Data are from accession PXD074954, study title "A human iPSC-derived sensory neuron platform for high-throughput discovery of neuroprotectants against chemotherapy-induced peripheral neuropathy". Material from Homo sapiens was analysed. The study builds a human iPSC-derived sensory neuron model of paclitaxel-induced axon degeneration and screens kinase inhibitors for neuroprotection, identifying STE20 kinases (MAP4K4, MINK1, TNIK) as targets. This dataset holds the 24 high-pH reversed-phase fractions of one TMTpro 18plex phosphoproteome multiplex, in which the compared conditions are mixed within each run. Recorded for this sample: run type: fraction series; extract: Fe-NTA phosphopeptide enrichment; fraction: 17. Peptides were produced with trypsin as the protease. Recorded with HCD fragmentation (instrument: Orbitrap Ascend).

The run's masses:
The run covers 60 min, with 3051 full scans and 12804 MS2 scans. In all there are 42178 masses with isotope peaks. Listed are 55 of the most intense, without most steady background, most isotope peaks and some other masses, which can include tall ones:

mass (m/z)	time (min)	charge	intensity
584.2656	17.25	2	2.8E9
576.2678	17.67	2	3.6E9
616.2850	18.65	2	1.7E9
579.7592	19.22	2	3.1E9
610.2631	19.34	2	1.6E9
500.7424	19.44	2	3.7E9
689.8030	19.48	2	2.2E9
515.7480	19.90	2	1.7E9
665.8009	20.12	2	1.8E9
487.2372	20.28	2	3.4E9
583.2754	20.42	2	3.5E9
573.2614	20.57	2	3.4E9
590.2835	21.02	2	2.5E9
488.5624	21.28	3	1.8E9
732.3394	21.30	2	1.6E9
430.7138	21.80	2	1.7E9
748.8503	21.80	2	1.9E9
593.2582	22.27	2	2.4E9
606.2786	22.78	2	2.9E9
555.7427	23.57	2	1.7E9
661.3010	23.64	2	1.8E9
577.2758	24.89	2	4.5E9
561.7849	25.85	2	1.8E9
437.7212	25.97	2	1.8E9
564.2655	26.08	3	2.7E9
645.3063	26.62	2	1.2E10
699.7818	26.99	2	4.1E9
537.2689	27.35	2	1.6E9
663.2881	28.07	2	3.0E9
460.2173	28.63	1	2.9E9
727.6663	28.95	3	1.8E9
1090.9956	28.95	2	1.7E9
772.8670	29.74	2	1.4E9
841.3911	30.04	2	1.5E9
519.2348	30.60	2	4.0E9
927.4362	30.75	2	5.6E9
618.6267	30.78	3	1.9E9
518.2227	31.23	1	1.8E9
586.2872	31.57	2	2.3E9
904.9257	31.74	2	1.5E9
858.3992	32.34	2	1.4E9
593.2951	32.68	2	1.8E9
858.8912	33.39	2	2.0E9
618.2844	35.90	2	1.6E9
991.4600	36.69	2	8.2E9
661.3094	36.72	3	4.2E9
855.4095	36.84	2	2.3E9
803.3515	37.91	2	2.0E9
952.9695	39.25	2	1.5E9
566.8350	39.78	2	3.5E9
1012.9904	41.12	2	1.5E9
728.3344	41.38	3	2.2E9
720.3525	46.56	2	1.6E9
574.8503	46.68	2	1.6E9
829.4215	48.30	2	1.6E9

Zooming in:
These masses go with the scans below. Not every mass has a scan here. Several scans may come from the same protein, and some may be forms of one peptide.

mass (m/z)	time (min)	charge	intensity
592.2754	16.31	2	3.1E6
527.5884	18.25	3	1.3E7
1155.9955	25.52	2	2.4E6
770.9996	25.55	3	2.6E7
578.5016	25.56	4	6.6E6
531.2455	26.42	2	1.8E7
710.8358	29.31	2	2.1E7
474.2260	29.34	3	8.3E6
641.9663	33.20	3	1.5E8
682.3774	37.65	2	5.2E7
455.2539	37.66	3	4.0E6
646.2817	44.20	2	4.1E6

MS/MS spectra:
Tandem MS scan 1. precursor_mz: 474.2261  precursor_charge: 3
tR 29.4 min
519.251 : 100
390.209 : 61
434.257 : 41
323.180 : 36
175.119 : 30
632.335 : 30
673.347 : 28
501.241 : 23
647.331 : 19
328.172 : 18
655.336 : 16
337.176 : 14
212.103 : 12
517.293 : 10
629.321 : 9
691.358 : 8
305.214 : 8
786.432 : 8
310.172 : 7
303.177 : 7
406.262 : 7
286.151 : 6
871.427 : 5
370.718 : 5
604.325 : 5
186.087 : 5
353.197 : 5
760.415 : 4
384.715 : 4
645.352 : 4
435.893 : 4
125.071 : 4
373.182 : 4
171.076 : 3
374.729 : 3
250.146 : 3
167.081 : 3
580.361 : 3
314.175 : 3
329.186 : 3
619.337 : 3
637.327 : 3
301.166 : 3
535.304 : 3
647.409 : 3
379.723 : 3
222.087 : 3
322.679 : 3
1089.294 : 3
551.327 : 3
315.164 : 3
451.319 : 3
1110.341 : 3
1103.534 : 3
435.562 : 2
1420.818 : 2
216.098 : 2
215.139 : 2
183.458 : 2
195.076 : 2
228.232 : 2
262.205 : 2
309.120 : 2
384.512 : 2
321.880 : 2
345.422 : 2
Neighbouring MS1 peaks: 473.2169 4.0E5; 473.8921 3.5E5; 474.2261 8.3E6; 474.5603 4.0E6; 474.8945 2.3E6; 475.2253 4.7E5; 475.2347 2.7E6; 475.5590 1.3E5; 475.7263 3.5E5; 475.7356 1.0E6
Interpretation: (+304.21)-ETSS(+79.97)LESQR
Probability: 0.50
Runners-up: (+304.21)-ETS(+79.97)SLESQR (confidence 0.50)
The site of the modification is ambiguous.
Protein: Probable ribonuclease ZC3H12C (ZC3H12C, Q9C0D7)
Identified fragments (first sequence): y1 = 175.119; internal-SQ = 216.098; y2-NH3 = 286.151; y2 = 303.177; cleaved tag = 305.214; y3-NH3 = 373.182; y3 = 390.209; a1 = 406.262; b1 = 434.257; y4-H2O = 501.241; b2-H2O = 517.293; y4 = 519.251; b2 = 535.304; b3-H2O = 604.325; y5 = 632.335; b4-H3PO4 = 691.358

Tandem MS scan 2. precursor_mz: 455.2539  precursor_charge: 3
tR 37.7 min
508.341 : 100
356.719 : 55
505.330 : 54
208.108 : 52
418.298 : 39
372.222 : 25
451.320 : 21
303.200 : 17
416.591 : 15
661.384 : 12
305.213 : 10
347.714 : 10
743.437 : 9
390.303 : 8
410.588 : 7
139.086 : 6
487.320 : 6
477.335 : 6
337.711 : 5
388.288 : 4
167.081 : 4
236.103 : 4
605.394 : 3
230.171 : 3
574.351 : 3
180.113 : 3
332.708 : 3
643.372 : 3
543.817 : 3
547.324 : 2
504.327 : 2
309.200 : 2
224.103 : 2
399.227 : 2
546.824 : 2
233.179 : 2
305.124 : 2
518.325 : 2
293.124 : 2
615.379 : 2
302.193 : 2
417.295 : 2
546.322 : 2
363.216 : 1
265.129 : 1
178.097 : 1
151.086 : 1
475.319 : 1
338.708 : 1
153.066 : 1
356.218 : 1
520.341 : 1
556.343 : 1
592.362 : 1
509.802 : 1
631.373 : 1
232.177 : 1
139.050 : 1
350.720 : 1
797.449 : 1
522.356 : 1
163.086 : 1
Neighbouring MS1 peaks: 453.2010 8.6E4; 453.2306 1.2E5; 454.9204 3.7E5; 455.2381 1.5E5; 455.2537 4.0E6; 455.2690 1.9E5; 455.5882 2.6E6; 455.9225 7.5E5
Interpretation: (+304.21)-LSSS(+79.97)PGK(+304.21)
Probability: 0.99
Protein: Activated CDC42 kinase 1 (TNK2, Q07912)
Identified fragments: y3++ = 303.200; cleaved tag = 305.213; y4-H3PO4++ = 337.711; a1 = 390.303; b1 = 418.298; y1 = 451.320; a2 = 477.335; b2-H2O = 487.320; b2 = 505.330; y2 = 508.341; b3-H2O = 574.351; b3 = 592.362; y3 = 605.394; b4-H3PO4 = 661.384

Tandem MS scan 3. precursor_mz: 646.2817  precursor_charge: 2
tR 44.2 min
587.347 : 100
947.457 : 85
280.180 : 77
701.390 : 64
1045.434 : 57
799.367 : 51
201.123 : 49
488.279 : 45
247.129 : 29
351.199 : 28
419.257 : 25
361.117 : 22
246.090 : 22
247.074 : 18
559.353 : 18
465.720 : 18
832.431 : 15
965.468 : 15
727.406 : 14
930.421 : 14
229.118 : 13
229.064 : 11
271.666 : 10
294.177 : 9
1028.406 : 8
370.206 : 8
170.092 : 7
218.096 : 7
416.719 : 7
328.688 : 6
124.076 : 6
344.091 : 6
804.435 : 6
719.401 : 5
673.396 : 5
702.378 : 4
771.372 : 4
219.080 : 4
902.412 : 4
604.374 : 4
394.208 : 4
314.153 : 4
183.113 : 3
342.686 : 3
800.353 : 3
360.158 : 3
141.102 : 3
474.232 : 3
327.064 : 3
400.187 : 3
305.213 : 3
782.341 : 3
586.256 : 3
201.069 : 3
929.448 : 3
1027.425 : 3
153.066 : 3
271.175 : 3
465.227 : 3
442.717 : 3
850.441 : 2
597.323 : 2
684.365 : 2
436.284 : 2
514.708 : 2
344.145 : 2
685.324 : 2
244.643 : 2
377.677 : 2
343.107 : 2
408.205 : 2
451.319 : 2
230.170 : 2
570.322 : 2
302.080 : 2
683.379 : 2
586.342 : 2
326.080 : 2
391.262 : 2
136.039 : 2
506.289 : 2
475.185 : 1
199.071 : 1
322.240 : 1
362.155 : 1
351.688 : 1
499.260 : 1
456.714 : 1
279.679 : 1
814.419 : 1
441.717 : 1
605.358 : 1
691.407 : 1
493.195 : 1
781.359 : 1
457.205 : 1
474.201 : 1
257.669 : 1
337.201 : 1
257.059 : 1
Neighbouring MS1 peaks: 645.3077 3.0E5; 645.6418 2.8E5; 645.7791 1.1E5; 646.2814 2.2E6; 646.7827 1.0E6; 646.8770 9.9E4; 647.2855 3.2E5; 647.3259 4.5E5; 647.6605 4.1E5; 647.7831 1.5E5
Interpretation: (+304.21)-NS(+79.97)VNMDLD
Probability: 0.99
Protein: Heat shock protein 105 kDa (HSPH1, Q92598)
Identified fragments: internal-NM-CO = 218.096; internal-MD-CO = 219.080; y2-H2O = 229.118; internal-NM = 246.090; internal-MD = 247.074; y2 = 247.129; cleaved tag = 305.213; y3-H2O = 344.145; internal-MDL = 360.158; internal-NMD = 361.117; y3 = 362.155; a1 = 391.262; b1 = 419.257; internal-NMDL = 474.201; y4-H2O = 475.185; b2-H3PO4 = 488.279; y4 = 493.195; b2 = 586.256; b3-H3PO4 = 587.347; b3 = 685.324; b4-H3PO4 = 701.390; a4 = 771.372; b4-H2O = 781.359; b4-NH3 = 782.341; b4 = 799.367; b5-H3PO4 = 832.431; b6-H3PO4 = 947.457; b6-H2O = 1027.425; b6-NH3 = 1028.406; b6 = 1045.434

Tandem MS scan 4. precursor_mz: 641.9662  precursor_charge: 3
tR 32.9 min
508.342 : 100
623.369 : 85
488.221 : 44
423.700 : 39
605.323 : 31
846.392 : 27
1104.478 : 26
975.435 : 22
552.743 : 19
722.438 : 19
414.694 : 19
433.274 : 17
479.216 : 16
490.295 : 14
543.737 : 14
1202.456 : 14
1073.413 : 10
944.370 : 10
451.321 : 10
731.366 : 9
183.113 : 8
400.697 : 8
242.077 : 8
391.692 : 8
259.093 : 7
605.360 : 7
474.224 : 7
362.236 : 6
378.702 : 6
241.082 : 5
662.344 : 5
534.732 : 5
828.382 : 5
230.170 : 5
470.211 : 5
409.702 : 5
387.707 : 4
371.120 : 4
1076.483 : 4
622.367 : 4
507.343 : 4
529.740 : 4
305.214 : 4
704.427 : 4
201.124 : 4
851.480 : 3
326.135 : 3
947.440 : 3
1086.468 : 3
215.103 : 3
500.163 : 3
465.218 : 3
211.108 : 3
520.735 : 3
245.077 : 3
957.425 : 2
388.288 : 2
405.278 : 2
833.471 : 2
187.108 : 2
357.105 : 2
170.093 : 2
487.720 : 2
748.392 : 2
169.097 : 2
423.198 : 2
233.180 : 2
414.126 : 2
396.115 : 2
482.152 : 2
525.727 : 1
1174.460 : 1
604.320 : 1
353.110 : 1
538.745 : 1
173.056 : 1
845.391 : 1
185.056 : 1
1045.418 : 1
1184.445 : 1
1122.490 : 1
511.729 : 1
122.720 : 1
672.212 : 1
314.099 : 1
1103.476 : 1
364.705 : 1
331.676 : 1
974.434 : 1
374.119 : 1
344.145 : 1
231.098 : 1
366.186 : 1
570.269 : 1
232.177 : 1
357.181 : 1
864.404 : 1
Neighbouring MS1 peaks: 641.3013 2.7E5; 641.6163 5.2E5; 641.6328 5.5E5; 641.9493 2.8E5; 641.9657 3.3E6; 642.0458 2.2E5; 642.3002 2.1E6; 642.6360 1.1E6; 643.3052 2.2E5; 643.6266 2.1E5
Interpretation: (+304.21)-GAGDGS(+79.97)DEEVDGK(+304.21)
Probability: 0.99
Protein: Myosin-9 (MYH9, P35579)
Identified fragments: internal-GD = 173.056; internal-VD-CO = 187.108; internal-VD = 215.103; internal-EE-CO = 231.098; internal-EE-H2O = 241.082; internal-DE = 245.077; internal-EE = 259.093; cleaved tag = 305.214; internal-EVD-H2O = 326.135; internal-EVD = 344.145; b1 = 362.236; internal-DEE = 374.119; a2 = 405.278; b2 = 433.274; y1 = 451.321; b3 = 490.295; y2 = 508.342; b4 = 605.323; y3-H2O = 605.360; y3 = 623.369; b5 = 662.344; y4-H2O = 704.427; y4 = 722.438; b6-H3PO4 = 731.366; y5-H2O = 833.471; b7-H3PO4 = 846.392; y5 = 851.480; b7 = 944.370; b8-H3PO4 = 975.435; a8 = 1045.418; b8 = 1073.413; b9-H3PO4 = 1104.478; a9 = 1174.460; b9-H2O = 1184.445; b9 = 1202.456

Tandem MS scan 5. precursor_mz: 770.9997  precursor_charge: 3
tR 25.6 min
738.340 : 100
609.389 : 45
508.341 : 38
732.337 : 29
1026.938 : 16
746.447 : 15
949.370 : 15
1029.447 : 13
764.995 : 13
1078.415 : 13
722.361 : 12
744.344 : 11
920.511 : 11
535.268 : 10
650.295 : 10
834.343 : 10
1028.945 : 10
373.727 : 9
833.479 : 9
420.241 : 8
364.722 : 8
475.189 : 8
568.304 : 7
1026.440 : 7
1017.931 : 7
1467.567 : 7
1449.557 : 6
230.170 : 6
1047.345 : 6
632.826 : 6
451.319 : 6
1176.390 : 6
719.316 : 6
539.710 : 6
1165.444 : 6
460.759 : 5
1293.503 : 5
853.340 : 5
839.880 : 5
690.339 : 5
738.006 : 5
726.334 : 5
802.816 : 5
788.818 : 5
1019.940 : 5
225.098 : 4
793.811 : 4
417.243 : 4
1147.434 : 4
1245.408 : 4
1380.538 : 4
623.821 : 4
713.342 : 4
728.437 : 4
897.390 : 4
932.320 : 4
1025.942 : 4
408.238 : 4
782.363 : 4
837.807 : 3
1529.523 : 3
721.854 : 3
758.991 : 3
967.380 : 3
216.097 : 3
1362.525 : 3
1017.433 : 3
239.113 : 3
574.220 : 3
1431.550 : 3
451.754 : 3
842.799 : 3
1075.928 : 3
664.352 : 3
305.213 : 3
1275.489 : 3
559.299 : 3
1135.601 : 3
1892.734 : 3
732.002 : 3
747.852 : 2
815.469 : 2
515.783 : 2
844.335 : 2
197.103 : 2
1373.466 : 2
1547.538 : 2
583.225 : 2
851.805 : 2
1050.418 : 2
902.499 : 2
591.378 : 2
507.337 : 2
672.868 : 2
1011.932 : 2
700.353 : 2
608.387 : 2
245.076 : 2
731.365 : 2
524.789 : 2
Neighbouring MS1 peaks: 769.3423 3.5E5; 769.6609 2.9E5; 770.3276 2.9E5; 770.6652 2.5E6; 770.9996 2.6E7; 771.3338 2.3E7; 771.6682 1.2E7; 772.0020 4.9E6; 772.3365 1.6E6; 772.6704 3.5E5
Interpretation: (+304.21)-DDDS(+79.97)DDESQSSHTGK(+304.21)
Probability: 0.99
Protein: E3 UFM1-protein ligase 1 (UFL1, O94874)
Identified fragments: internal-SH-CO = 197.103; internal-SQ = 216.097; internal-SH = 225.098; internal-HT = 239.113; internal-DE = 245.076; cleaved tag = 305.213; y4-H2O++ = 364.722; y4++ = 373.727; y5-H2O++ = 408.238; y5++ = 417.243; b1 = 420.241; y1 = 451.319; y6-H2O++ = 451.754; y6++ = 460.759; y2 = 508.341; y7-H2O++ = 515.783; y7++ = 524.789; b2 = 535.268; y8-H2O++ = 559.299; y8++ = 568.304; y3-H2O = 591.378; y3 = 609.389; y9-H2O++ = 623.821; y9++ = 632.826; b3 = 650.295; y10++ = 690.339; b4-H3PO4 = 719.316; y4-H2O = 728.437; prec-H3PO4+++ = 738.340; y4 = 746.447; y11++ = 747.852; prec-H2O+++ = 764.995; y12-H3PO4++ = 782.363; b12-H3PO4++ = 802.816; y5-H2O = 815.469; y5 = 833.479; b5-H3PO4 = 834.343; y13-H3PO4++ = 839.880; b12-H2O++ = 842.799; b12++ = 851.805; b13-H3PO4++ = 853.340; y14-H3PO4++ = 897.390; y6-H2O = 902.499; y6 = 920.511; b5 = 932.320; b6-H3PO4 = 949.370; b6 = 1047.345; b7-H3PO4 = 1078.415; y8 = 1135.601; b8-H3PO4 = 1165.444; b7 = 1176.390; b8-H2O = 1245.408; b9-H3PO4 = 1293.503; b9-H2O = 1373.466; b10-H3PO4 = 1380.538; b11-H3PO4 = 1467.567; b11-H2O = 1547.538

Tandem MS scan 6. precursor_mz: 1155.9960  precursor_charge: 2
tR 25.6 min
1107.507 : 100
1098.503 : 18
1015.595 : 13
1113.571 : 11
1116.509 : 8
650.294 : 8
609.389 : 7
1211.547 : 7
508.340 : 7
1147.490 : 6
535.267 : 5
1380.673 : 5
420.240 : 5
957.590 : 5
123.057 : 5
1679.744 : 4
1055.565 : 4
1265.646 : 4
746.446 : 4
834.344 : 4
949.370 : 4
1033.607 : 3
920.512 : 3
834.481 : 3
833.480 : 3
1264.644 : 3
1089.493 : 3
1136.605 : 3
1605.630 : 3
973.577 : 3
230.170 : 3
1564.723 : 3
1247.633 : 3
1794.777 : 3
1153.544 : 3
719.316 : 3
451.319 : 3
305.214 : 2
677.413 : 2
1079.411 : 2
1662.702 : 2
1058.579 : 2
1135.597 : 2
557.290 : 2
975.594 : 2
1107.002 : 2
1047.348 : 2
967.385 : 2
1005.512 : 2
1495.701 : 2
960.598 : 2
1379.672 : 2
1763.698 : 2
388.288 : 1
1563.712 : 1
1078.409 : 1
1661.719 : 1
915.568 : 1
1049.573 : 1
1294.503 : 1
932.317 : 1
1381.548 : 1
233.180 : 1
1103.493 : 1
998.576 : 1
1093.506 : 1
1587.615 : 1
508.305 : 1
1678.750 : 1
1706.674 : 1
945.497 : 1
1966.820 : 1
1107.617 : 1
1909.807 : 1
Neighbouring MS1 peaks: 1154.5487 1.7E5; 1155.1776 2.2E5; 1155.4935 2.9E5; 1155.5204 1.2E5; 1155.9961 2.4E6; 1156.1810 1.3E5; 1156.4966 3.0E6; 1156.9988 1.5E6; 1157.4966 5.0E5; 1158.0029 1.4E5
Same neutral mass as scan 5, at another charge and at about the same time. Recurring here: that scan's b6, y1, y2, y3, y4, y5, y6 and y8.
Interpretation: (+304.21)-DDDS(+79.97)DDESQSSHTGK(+304.21)
Probability: 0.99
Protein: E3 UFM1-protein ligase 1 (UFL1, O94874)
Identified fragments: cleaved tag = 305.214; b1 = 420.240; y1 = 451.319; y2 = 508.340; b2 = 535.267; y3 = 609.389; b3 = 650.294; b4-H3PO4 = 719.316; y4 = 746.446; y5 = 833.480; b5-H3PO4 = 834.344; y5 13C = 834.481; y6 = 920.512; b5 = 932.317; b6-H3PO4 = 949.370; b6 = 1047.348; b7-H3PO4 = 1078.409; prec-H3PO4++ = 1107.002; y8 = 1135.597; prec-NH3++ = 1147.490; y9 = 1264.644; y9 13C = 1265.646; y10 = 1379.672; y12-H3PO4 = 1563.712; y13-H3PO4 = 1678.750

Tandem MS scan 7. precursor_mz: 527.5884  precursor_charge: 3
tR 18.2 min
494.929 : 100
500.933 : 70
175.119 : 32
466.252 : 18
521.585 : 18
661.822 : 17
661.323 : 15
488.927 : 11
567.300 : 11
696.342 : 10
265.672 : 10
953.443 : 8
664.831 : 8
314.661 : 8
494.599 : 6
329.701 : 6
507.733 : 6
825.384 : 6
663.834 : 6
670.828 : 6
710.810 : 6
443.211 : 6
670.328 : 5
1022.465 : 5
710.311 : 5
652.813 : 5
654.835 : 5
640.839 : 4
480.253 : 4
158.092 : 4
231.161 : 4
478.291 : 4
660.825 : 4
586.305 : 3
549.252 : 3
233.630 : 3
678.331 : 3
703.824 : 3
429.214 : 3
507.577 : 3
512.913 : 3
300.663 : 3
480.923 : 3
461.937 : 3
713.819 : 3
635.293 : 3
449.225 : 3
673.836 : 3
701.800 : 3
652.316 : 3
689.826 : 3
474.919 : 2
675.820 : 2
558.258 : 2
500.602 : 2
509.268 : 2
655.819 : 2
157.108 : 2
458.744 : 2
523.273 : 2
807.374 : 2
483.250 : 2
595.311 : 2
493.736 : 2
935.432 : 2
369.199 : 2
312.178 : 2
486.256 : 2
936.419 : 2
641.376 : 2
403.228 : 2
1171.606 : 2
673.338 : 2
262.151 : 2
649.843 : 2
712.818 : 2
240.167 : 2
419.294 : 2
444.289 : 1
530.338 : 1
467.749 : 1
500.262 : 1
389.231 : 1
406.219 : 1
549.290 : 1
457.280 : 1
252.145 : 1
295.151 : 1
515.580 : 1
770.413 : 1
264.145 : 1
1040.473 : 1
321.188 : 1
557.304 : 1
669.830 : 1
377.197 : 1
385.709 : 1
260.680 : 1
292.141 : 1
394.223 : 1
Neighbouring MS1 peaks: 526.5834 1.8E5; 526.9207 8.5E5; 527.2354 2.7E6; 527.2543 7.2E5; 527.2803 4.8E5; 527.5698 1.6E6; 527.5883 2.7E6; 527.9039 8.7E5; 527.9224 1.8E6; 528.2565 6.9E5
Interpretation: (+304.21)-RS(+79.97)QEETPGHR
Probability: 0.99
Protein: Neurosecretory protein VGF (VGF, O15240)
Identified fragments: y1-H2O = 157.108; y1-NH3 = 158.092; y1 = 175.119; b1++ = 231.161; y4++ = 233.630; b2-H3PO4++ = 265.672; internal-PGH = 292.141; y2-NH3 = 295.151; y2 = 312.178; b2++ = 314.661; b3-H3PO4++ = 329.701; y3 = 369.199; b4-H3PO4++ = 394.223; b4++ = 443.211; y4-NH3 = 449.225; b5-H3PO4++ = 458.744; y4 = 466.252; prec-H3PO4+++ = 494.929; b5++ = 507.733; b6-H3PO4++ = 509.268; prec-H2O+++ = 521.585; b2-H3PO4 = 530.338; b6-H2O++ = 549.252; y5-H2O = 549.290; b6++ = 558.258; y5 = 567.300; b8-H3PO4++ = 586.305; b8++ = 635.293; b9-H3PO4++ = 654.835; y6-H2O = 678.331; y6 = 696.342; b9++ = 703.824; y7-H2O = 807.374; y7 = 825.384; y8-H2O = 935.432; y8-NH3 = 936.419; y8 = 953.443; y9-H3PO4 = 1022.465; b8-H3PO4 = 1171.606

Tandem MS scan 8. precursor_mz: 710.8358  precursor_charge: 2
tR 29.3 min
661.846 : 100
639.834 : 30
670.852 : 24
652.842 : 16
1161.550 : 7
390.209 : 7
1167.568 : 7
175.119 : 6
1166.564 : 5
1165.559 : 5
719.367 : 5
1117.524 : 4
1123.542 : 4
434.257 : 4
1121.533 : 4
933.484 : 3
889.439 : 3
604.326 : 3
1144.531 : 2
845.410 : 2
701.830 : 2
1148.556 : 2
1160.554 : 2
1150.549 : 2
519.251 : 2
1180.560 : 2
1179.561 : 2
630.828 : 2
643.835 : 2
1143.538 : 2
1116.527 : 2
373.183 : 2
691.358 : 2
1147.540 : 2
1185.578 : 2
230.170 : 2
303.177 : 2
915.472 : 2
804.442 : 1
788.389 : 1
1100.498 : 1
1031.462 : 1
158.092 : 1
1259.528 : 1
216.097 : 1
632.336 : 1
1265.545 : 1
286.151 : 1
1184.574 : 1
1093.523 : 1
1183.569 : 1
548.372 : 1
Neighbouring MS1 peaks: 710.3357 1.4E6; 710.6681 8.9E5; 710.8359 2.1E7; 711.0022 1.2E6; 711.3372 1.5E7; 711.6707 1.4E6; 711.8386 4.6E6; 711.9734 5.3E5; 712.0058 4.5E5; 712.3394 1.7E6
Interpretation: (+304.21)-ETS(+79.97)SLESQR
Probability: 0.80
Runners-up: (+304.21)-ET(+79.97)SSLESQR (confidence 0.15)
The site of the modification is ambiguous.
Protein: Probable ribonuclease ZC3H12C (ZC3H12C, Q9C0D7)
Identified fragments (first sequence): y1-NH3 = 158.092; y1 = 175.119; internal-SQ = 216.097; y2-NH3 = 286.151; y2 = 303.177; y3-NH3 = 373.183; y3 = 390.209; b1 = 434.257; y4 = 519.251; b3-H3PO4 = 604.326; y5 = 632.336; prec-H3PO4++ = 661.846; b4-H3PO4 = 691.358; prec-H2O++ = 701.830; y6 = 719.367; y7-H3PO4 = 788.389; b5-H3PO4 = 804.442; y8-H3PO4 = 889.439; b6-H3PO4 = 933.484; b6 = 1031.462

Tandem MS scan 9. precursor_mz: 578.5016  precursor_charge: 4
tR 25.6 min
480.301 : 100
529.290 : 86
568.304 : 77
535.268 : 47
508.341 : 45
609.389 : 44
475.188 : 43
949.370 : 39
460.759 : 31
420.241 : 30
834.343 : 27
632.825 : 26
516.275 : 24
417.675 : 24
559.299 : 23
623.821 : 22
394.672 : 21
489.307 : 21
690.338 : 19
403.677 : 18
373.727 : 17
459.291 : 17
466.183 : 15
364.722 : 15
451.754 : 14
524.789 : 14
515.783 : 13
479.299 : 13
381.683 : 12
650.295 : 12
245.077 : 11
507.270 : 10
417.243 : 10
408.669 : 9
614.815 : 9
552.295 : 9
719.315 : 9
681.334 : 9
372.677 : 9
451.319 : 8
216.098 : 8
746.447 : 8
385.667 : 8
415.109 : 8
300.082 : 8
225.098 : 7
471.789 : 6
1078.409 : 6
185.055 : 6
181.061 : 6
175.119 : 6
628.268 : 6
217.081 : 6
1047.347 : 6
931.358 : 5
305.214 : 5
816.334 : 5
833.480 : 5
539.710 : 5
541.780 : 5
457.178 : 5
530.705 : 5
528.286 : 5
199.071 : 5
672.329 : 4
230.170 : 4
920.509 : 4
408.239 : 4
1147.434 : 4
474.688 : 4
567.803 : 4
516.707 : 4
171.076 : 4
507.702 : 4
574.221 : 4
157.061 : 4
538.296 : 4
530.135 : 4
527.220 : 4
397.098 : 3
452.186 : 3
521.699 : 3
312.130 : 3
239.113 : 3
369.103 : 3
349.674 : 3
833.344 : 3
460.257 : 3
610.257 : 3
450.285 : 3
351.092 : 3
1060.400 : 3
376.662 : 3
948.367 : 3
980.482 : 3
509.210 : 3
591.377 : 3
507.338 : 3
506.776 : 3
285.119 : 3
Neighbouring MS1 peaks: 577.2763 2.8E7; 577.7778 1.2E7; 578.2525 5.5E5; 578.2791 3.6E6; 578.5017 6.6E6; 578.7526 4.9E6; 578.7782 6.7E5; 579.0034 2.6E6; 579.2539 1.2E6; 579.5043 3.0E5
Same neutral mass as scan 5, at another charge and at about the same time. Shared peaks include that scan's y5, y5++, y6, y6++, y7++, y8++, y9++ and y10++.
Interpretation: (+304.21)-DDDS(+79.97)DDESQSSHTGK(+304.21)
Probability: 0.99
Protein: E3 UFM1-protein ligase 1 (UFL1, O94874)
Identified fragments: internal-ES-H2O = 199.071; internal-SQ = 216.098; internal-ES = 217.081; internal-SH = 225.098; internal-HT = 239.113; internal-DE = 245.077; cleaved tag = 305.214; internal-SSH = 312.130; y4-H2O++ = 364.722; y4++ = 373.727; y5-H2O++ = 408.239; y5++ = 417.243; b1 = 420.241; y1 = 451.319; y6-H2O++ = 451.754; y6++ = 460.759; a2 = 507.270; y2 = 508.341; y7-H2O++ = 515.783; y7-NH3++ = 516.275; y7++ = 524.789; b2 = 535.268; y8-H2O++ = 559.299; y8++ = 568.304; y3-H2O = 591.377; y3 = 609.389; y9-H2O++ = 623.821; y9++ = 632.825; b3 = 650.295; y10-H2O++ = 681.334; y10++ = 690.338; b4-H3PO4 = 719.315; y4 = 746.447; y5 = 833.480; b5-H3PO4 = 834.343; y6 = 920.509; b6-H3PO4 = 949.370; b6 = 1047.347; b7-H3PO4 = 1078.409

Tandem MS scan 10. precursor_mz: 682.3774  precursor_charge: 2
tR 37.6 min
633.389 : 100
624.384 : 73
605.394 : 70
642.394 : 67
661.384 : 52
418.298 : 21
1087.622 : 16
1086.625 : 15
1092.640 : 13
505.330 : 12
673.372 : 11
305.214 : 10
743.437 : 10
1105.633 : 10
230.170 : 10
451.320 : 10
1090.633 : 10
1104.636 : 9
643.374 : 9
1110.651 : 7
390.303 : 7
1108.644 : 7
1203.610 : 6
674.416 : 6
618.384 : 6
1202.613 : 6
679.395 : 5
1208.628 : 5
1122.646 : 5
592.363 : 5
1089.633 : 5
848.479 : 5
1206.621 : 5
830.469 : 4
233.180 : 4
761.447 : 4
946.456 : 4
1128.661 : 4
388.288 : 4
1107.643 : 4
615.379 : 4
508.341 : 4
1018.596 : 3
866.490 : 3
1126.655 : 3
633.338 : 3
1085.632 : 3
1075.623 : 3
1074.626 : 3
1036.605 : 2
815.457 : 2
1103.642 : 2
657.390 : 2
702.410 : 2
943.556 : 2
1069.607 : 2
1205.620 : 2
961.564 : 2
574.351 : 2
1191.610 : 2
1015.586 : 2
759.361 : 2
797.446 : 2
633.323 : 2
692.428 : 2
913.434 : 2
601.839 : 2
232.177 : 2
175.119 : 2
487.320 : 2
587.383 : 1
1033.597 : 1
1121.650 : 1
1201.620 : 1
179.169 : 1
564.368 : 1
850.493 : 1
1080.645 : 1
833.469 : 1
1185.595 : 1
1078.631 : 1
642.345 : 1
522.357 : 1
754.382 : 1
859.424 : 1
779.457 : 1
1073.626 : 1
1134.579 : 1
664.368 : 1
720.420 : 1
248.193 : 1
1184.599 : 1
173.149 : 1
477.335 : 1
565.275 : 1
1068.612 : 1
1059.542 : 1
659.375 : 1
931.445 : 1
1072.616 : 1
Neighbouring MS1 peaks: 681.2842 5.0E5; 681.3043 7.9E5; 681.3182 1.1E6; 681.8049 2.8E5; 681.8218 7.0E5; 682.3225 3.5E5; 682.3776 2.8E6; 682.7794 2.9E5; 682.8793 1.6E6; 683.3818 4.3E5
Same neutral mass as scan 2, at another charge and at about the same time. The peaks in common include scan 2's b1, b2, b3, y1, y2 and y3.
Interpretation: (+304.21)-LSSS(+79.97)PGK(+304.21)
Probability: 0.98
Protein: Activated CDC42 kinase 1 (TNK2, Q07912)
Identified fragments: cleaved tag = 305.214; a1 = 390.303; b1 = 418.298; y1 = 451.320; a2 = 477.335; b2-H2O = 487.320; b2 = 505.330; y2 = 508.341; a3 = 564.368; b3-H2O = 574.351; y3-H2O = 587.383; b3 = 592.363; y3 = 605.394; prec-H3PO4++ = 633.389; b4-H3PO4 = 661.384; prec-H2O++ = 673.372; y4-H3PO4 = 674.416; y4-H2O = 754.382; b4 = 759.361; y5-H3PO4 = 761.447; b6-H3PO4 = 815.457; y6-H3PO4 = 848.479; y5 = 859.424; b6 = 913.434; y6 = 946.456

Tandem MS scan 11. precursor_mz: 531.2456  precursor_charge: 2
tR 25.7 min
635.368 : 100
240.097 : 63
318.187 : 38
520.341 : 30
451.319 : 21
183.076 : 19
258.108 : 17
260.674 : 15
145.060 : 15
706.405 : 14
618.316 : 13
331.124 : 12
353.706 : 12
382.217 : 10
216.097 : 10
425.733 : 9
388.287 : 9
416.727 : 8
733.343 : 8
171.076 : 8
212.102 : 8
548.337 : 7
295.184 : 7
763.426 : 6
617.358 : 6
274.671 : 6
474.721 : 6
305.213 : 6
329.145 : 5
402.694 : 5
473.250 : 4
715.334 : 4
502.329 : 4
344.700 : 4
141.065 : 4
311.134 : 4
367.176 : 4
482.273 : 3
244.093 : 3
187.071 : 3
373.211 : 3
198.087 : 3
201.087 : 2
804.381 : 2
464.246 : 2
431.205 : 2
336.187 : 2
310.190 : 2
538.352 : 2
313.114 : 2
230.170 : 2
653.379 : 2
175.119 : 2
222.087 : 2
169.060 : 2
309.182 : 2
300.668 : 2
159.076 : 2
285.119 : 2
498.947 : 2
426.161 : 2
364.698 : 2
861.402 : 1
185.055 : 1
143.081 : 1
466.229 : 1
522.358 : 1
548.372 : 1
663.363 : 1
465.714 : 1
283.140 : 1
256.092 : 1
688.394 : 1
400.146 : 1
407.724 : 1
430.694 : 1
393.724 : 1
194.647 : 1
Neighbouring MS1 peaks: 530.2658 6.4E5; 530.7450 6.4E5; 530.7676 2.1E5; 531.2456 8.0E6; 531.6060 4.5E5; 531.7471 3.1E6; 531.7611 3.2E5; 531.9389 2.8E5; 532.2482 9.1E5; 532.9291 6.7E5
Interpretation: (+42.01)-ASGADS(+79.97)K(+304.21)
Probability: 0.99
Protein: Ankyrin repeat domain-containing protein 11 (ANKRD11, Q6UB99) (or a close relative)
Identified fragments: internal-SG = 145.060; internal-AD-CO = 159.076; b2-H2O = 183.076; internal-AD = 187.071; internal-SGA-H2O = 198.087; b2 = 201.087; internal-SGA = 216.097; b3-H2O = 240.097; internal-GAD = 244.093; b3 = 258.108; cleaved tag = 305.213; b4-H2O = 311.134; b4 = 329.145; internal-SGAD = 331.124; y4-H3PO4++ = 353.706; y5-H3PO4++ = 382.217; y4++ = 402.694; y6-H3PO4++ = 425.733; b5-H2O = 426.161; y5++ = 431.205; y1 = 451.319; y6-H2O++ = 465.714; y6++ = 474.721; y2-H3PO4 = 520.341; y2 = 618.316; y3-H3PO4 = 635.368; y4-H3PO4 = 706.405; y3-H2O = 715.334; y3 = 733.343; y5-H3PO4 = 763.426; y4 = 804.381; y5 = 861.402

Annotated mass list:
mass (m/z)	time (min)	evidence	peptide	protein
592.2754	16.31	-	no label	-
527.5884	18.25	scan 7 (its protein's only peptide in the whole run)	(+304.21)-RS(+79.97)QEETPGHR	VGF (rests on one peptide)
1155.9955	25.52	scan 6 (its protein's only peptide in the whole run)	(+304.21)-DDDS(+79.97)DDESQSSHTGK(+304.21)	UFL1 (rests on one peptide)
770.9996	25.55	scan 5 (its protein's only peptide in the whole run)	(+304.21)-DDDS(+79.97)DDESQSSHTGK(+304.21)	UFL1 (rests on one peptide)
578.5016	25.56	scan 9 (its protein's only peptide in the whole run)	(+304.21)-DDDS(+79.97)DDESQSSHTGK(+304.21)	UFL1 (rests on one peptide)
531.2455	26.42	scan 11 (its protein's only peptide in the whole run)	(+42.01)-ASGADS(+79.97)K(+304.21)	ANKRD11 (or a close relative) (rests on one peptide)
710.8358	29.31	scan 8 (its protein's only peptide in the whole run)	(+304.21)-ETS(+79.97)SLESQR (site uncertain)	ZC3H12C (rests on one peptide)
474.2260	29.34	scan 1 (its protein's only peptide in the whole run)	(+304.21)-ETSS(+79.97)LESQR (site uncertain)	ZC3H12C (rests on one peptide)
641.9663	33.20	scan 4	(+304.21)-GAGDGS(+79.97)DEEVDGK(+304.21)	MYH9
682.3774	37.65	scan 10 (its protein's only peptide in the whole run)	(+304.21)-LSSS(+79.97)PGK(+304.21)	TNK2 (rests on one peptide)
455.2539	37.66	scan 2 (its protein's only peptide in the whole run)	(+304.21)-LSSS(+79.97)PGK(+304.21)	TNK2 (rests on one peptide)
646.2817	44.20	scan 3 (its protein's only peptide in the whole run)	(+304.21)-NS(+79.97)VNMDLD	HSPH1 (rests on one peptide)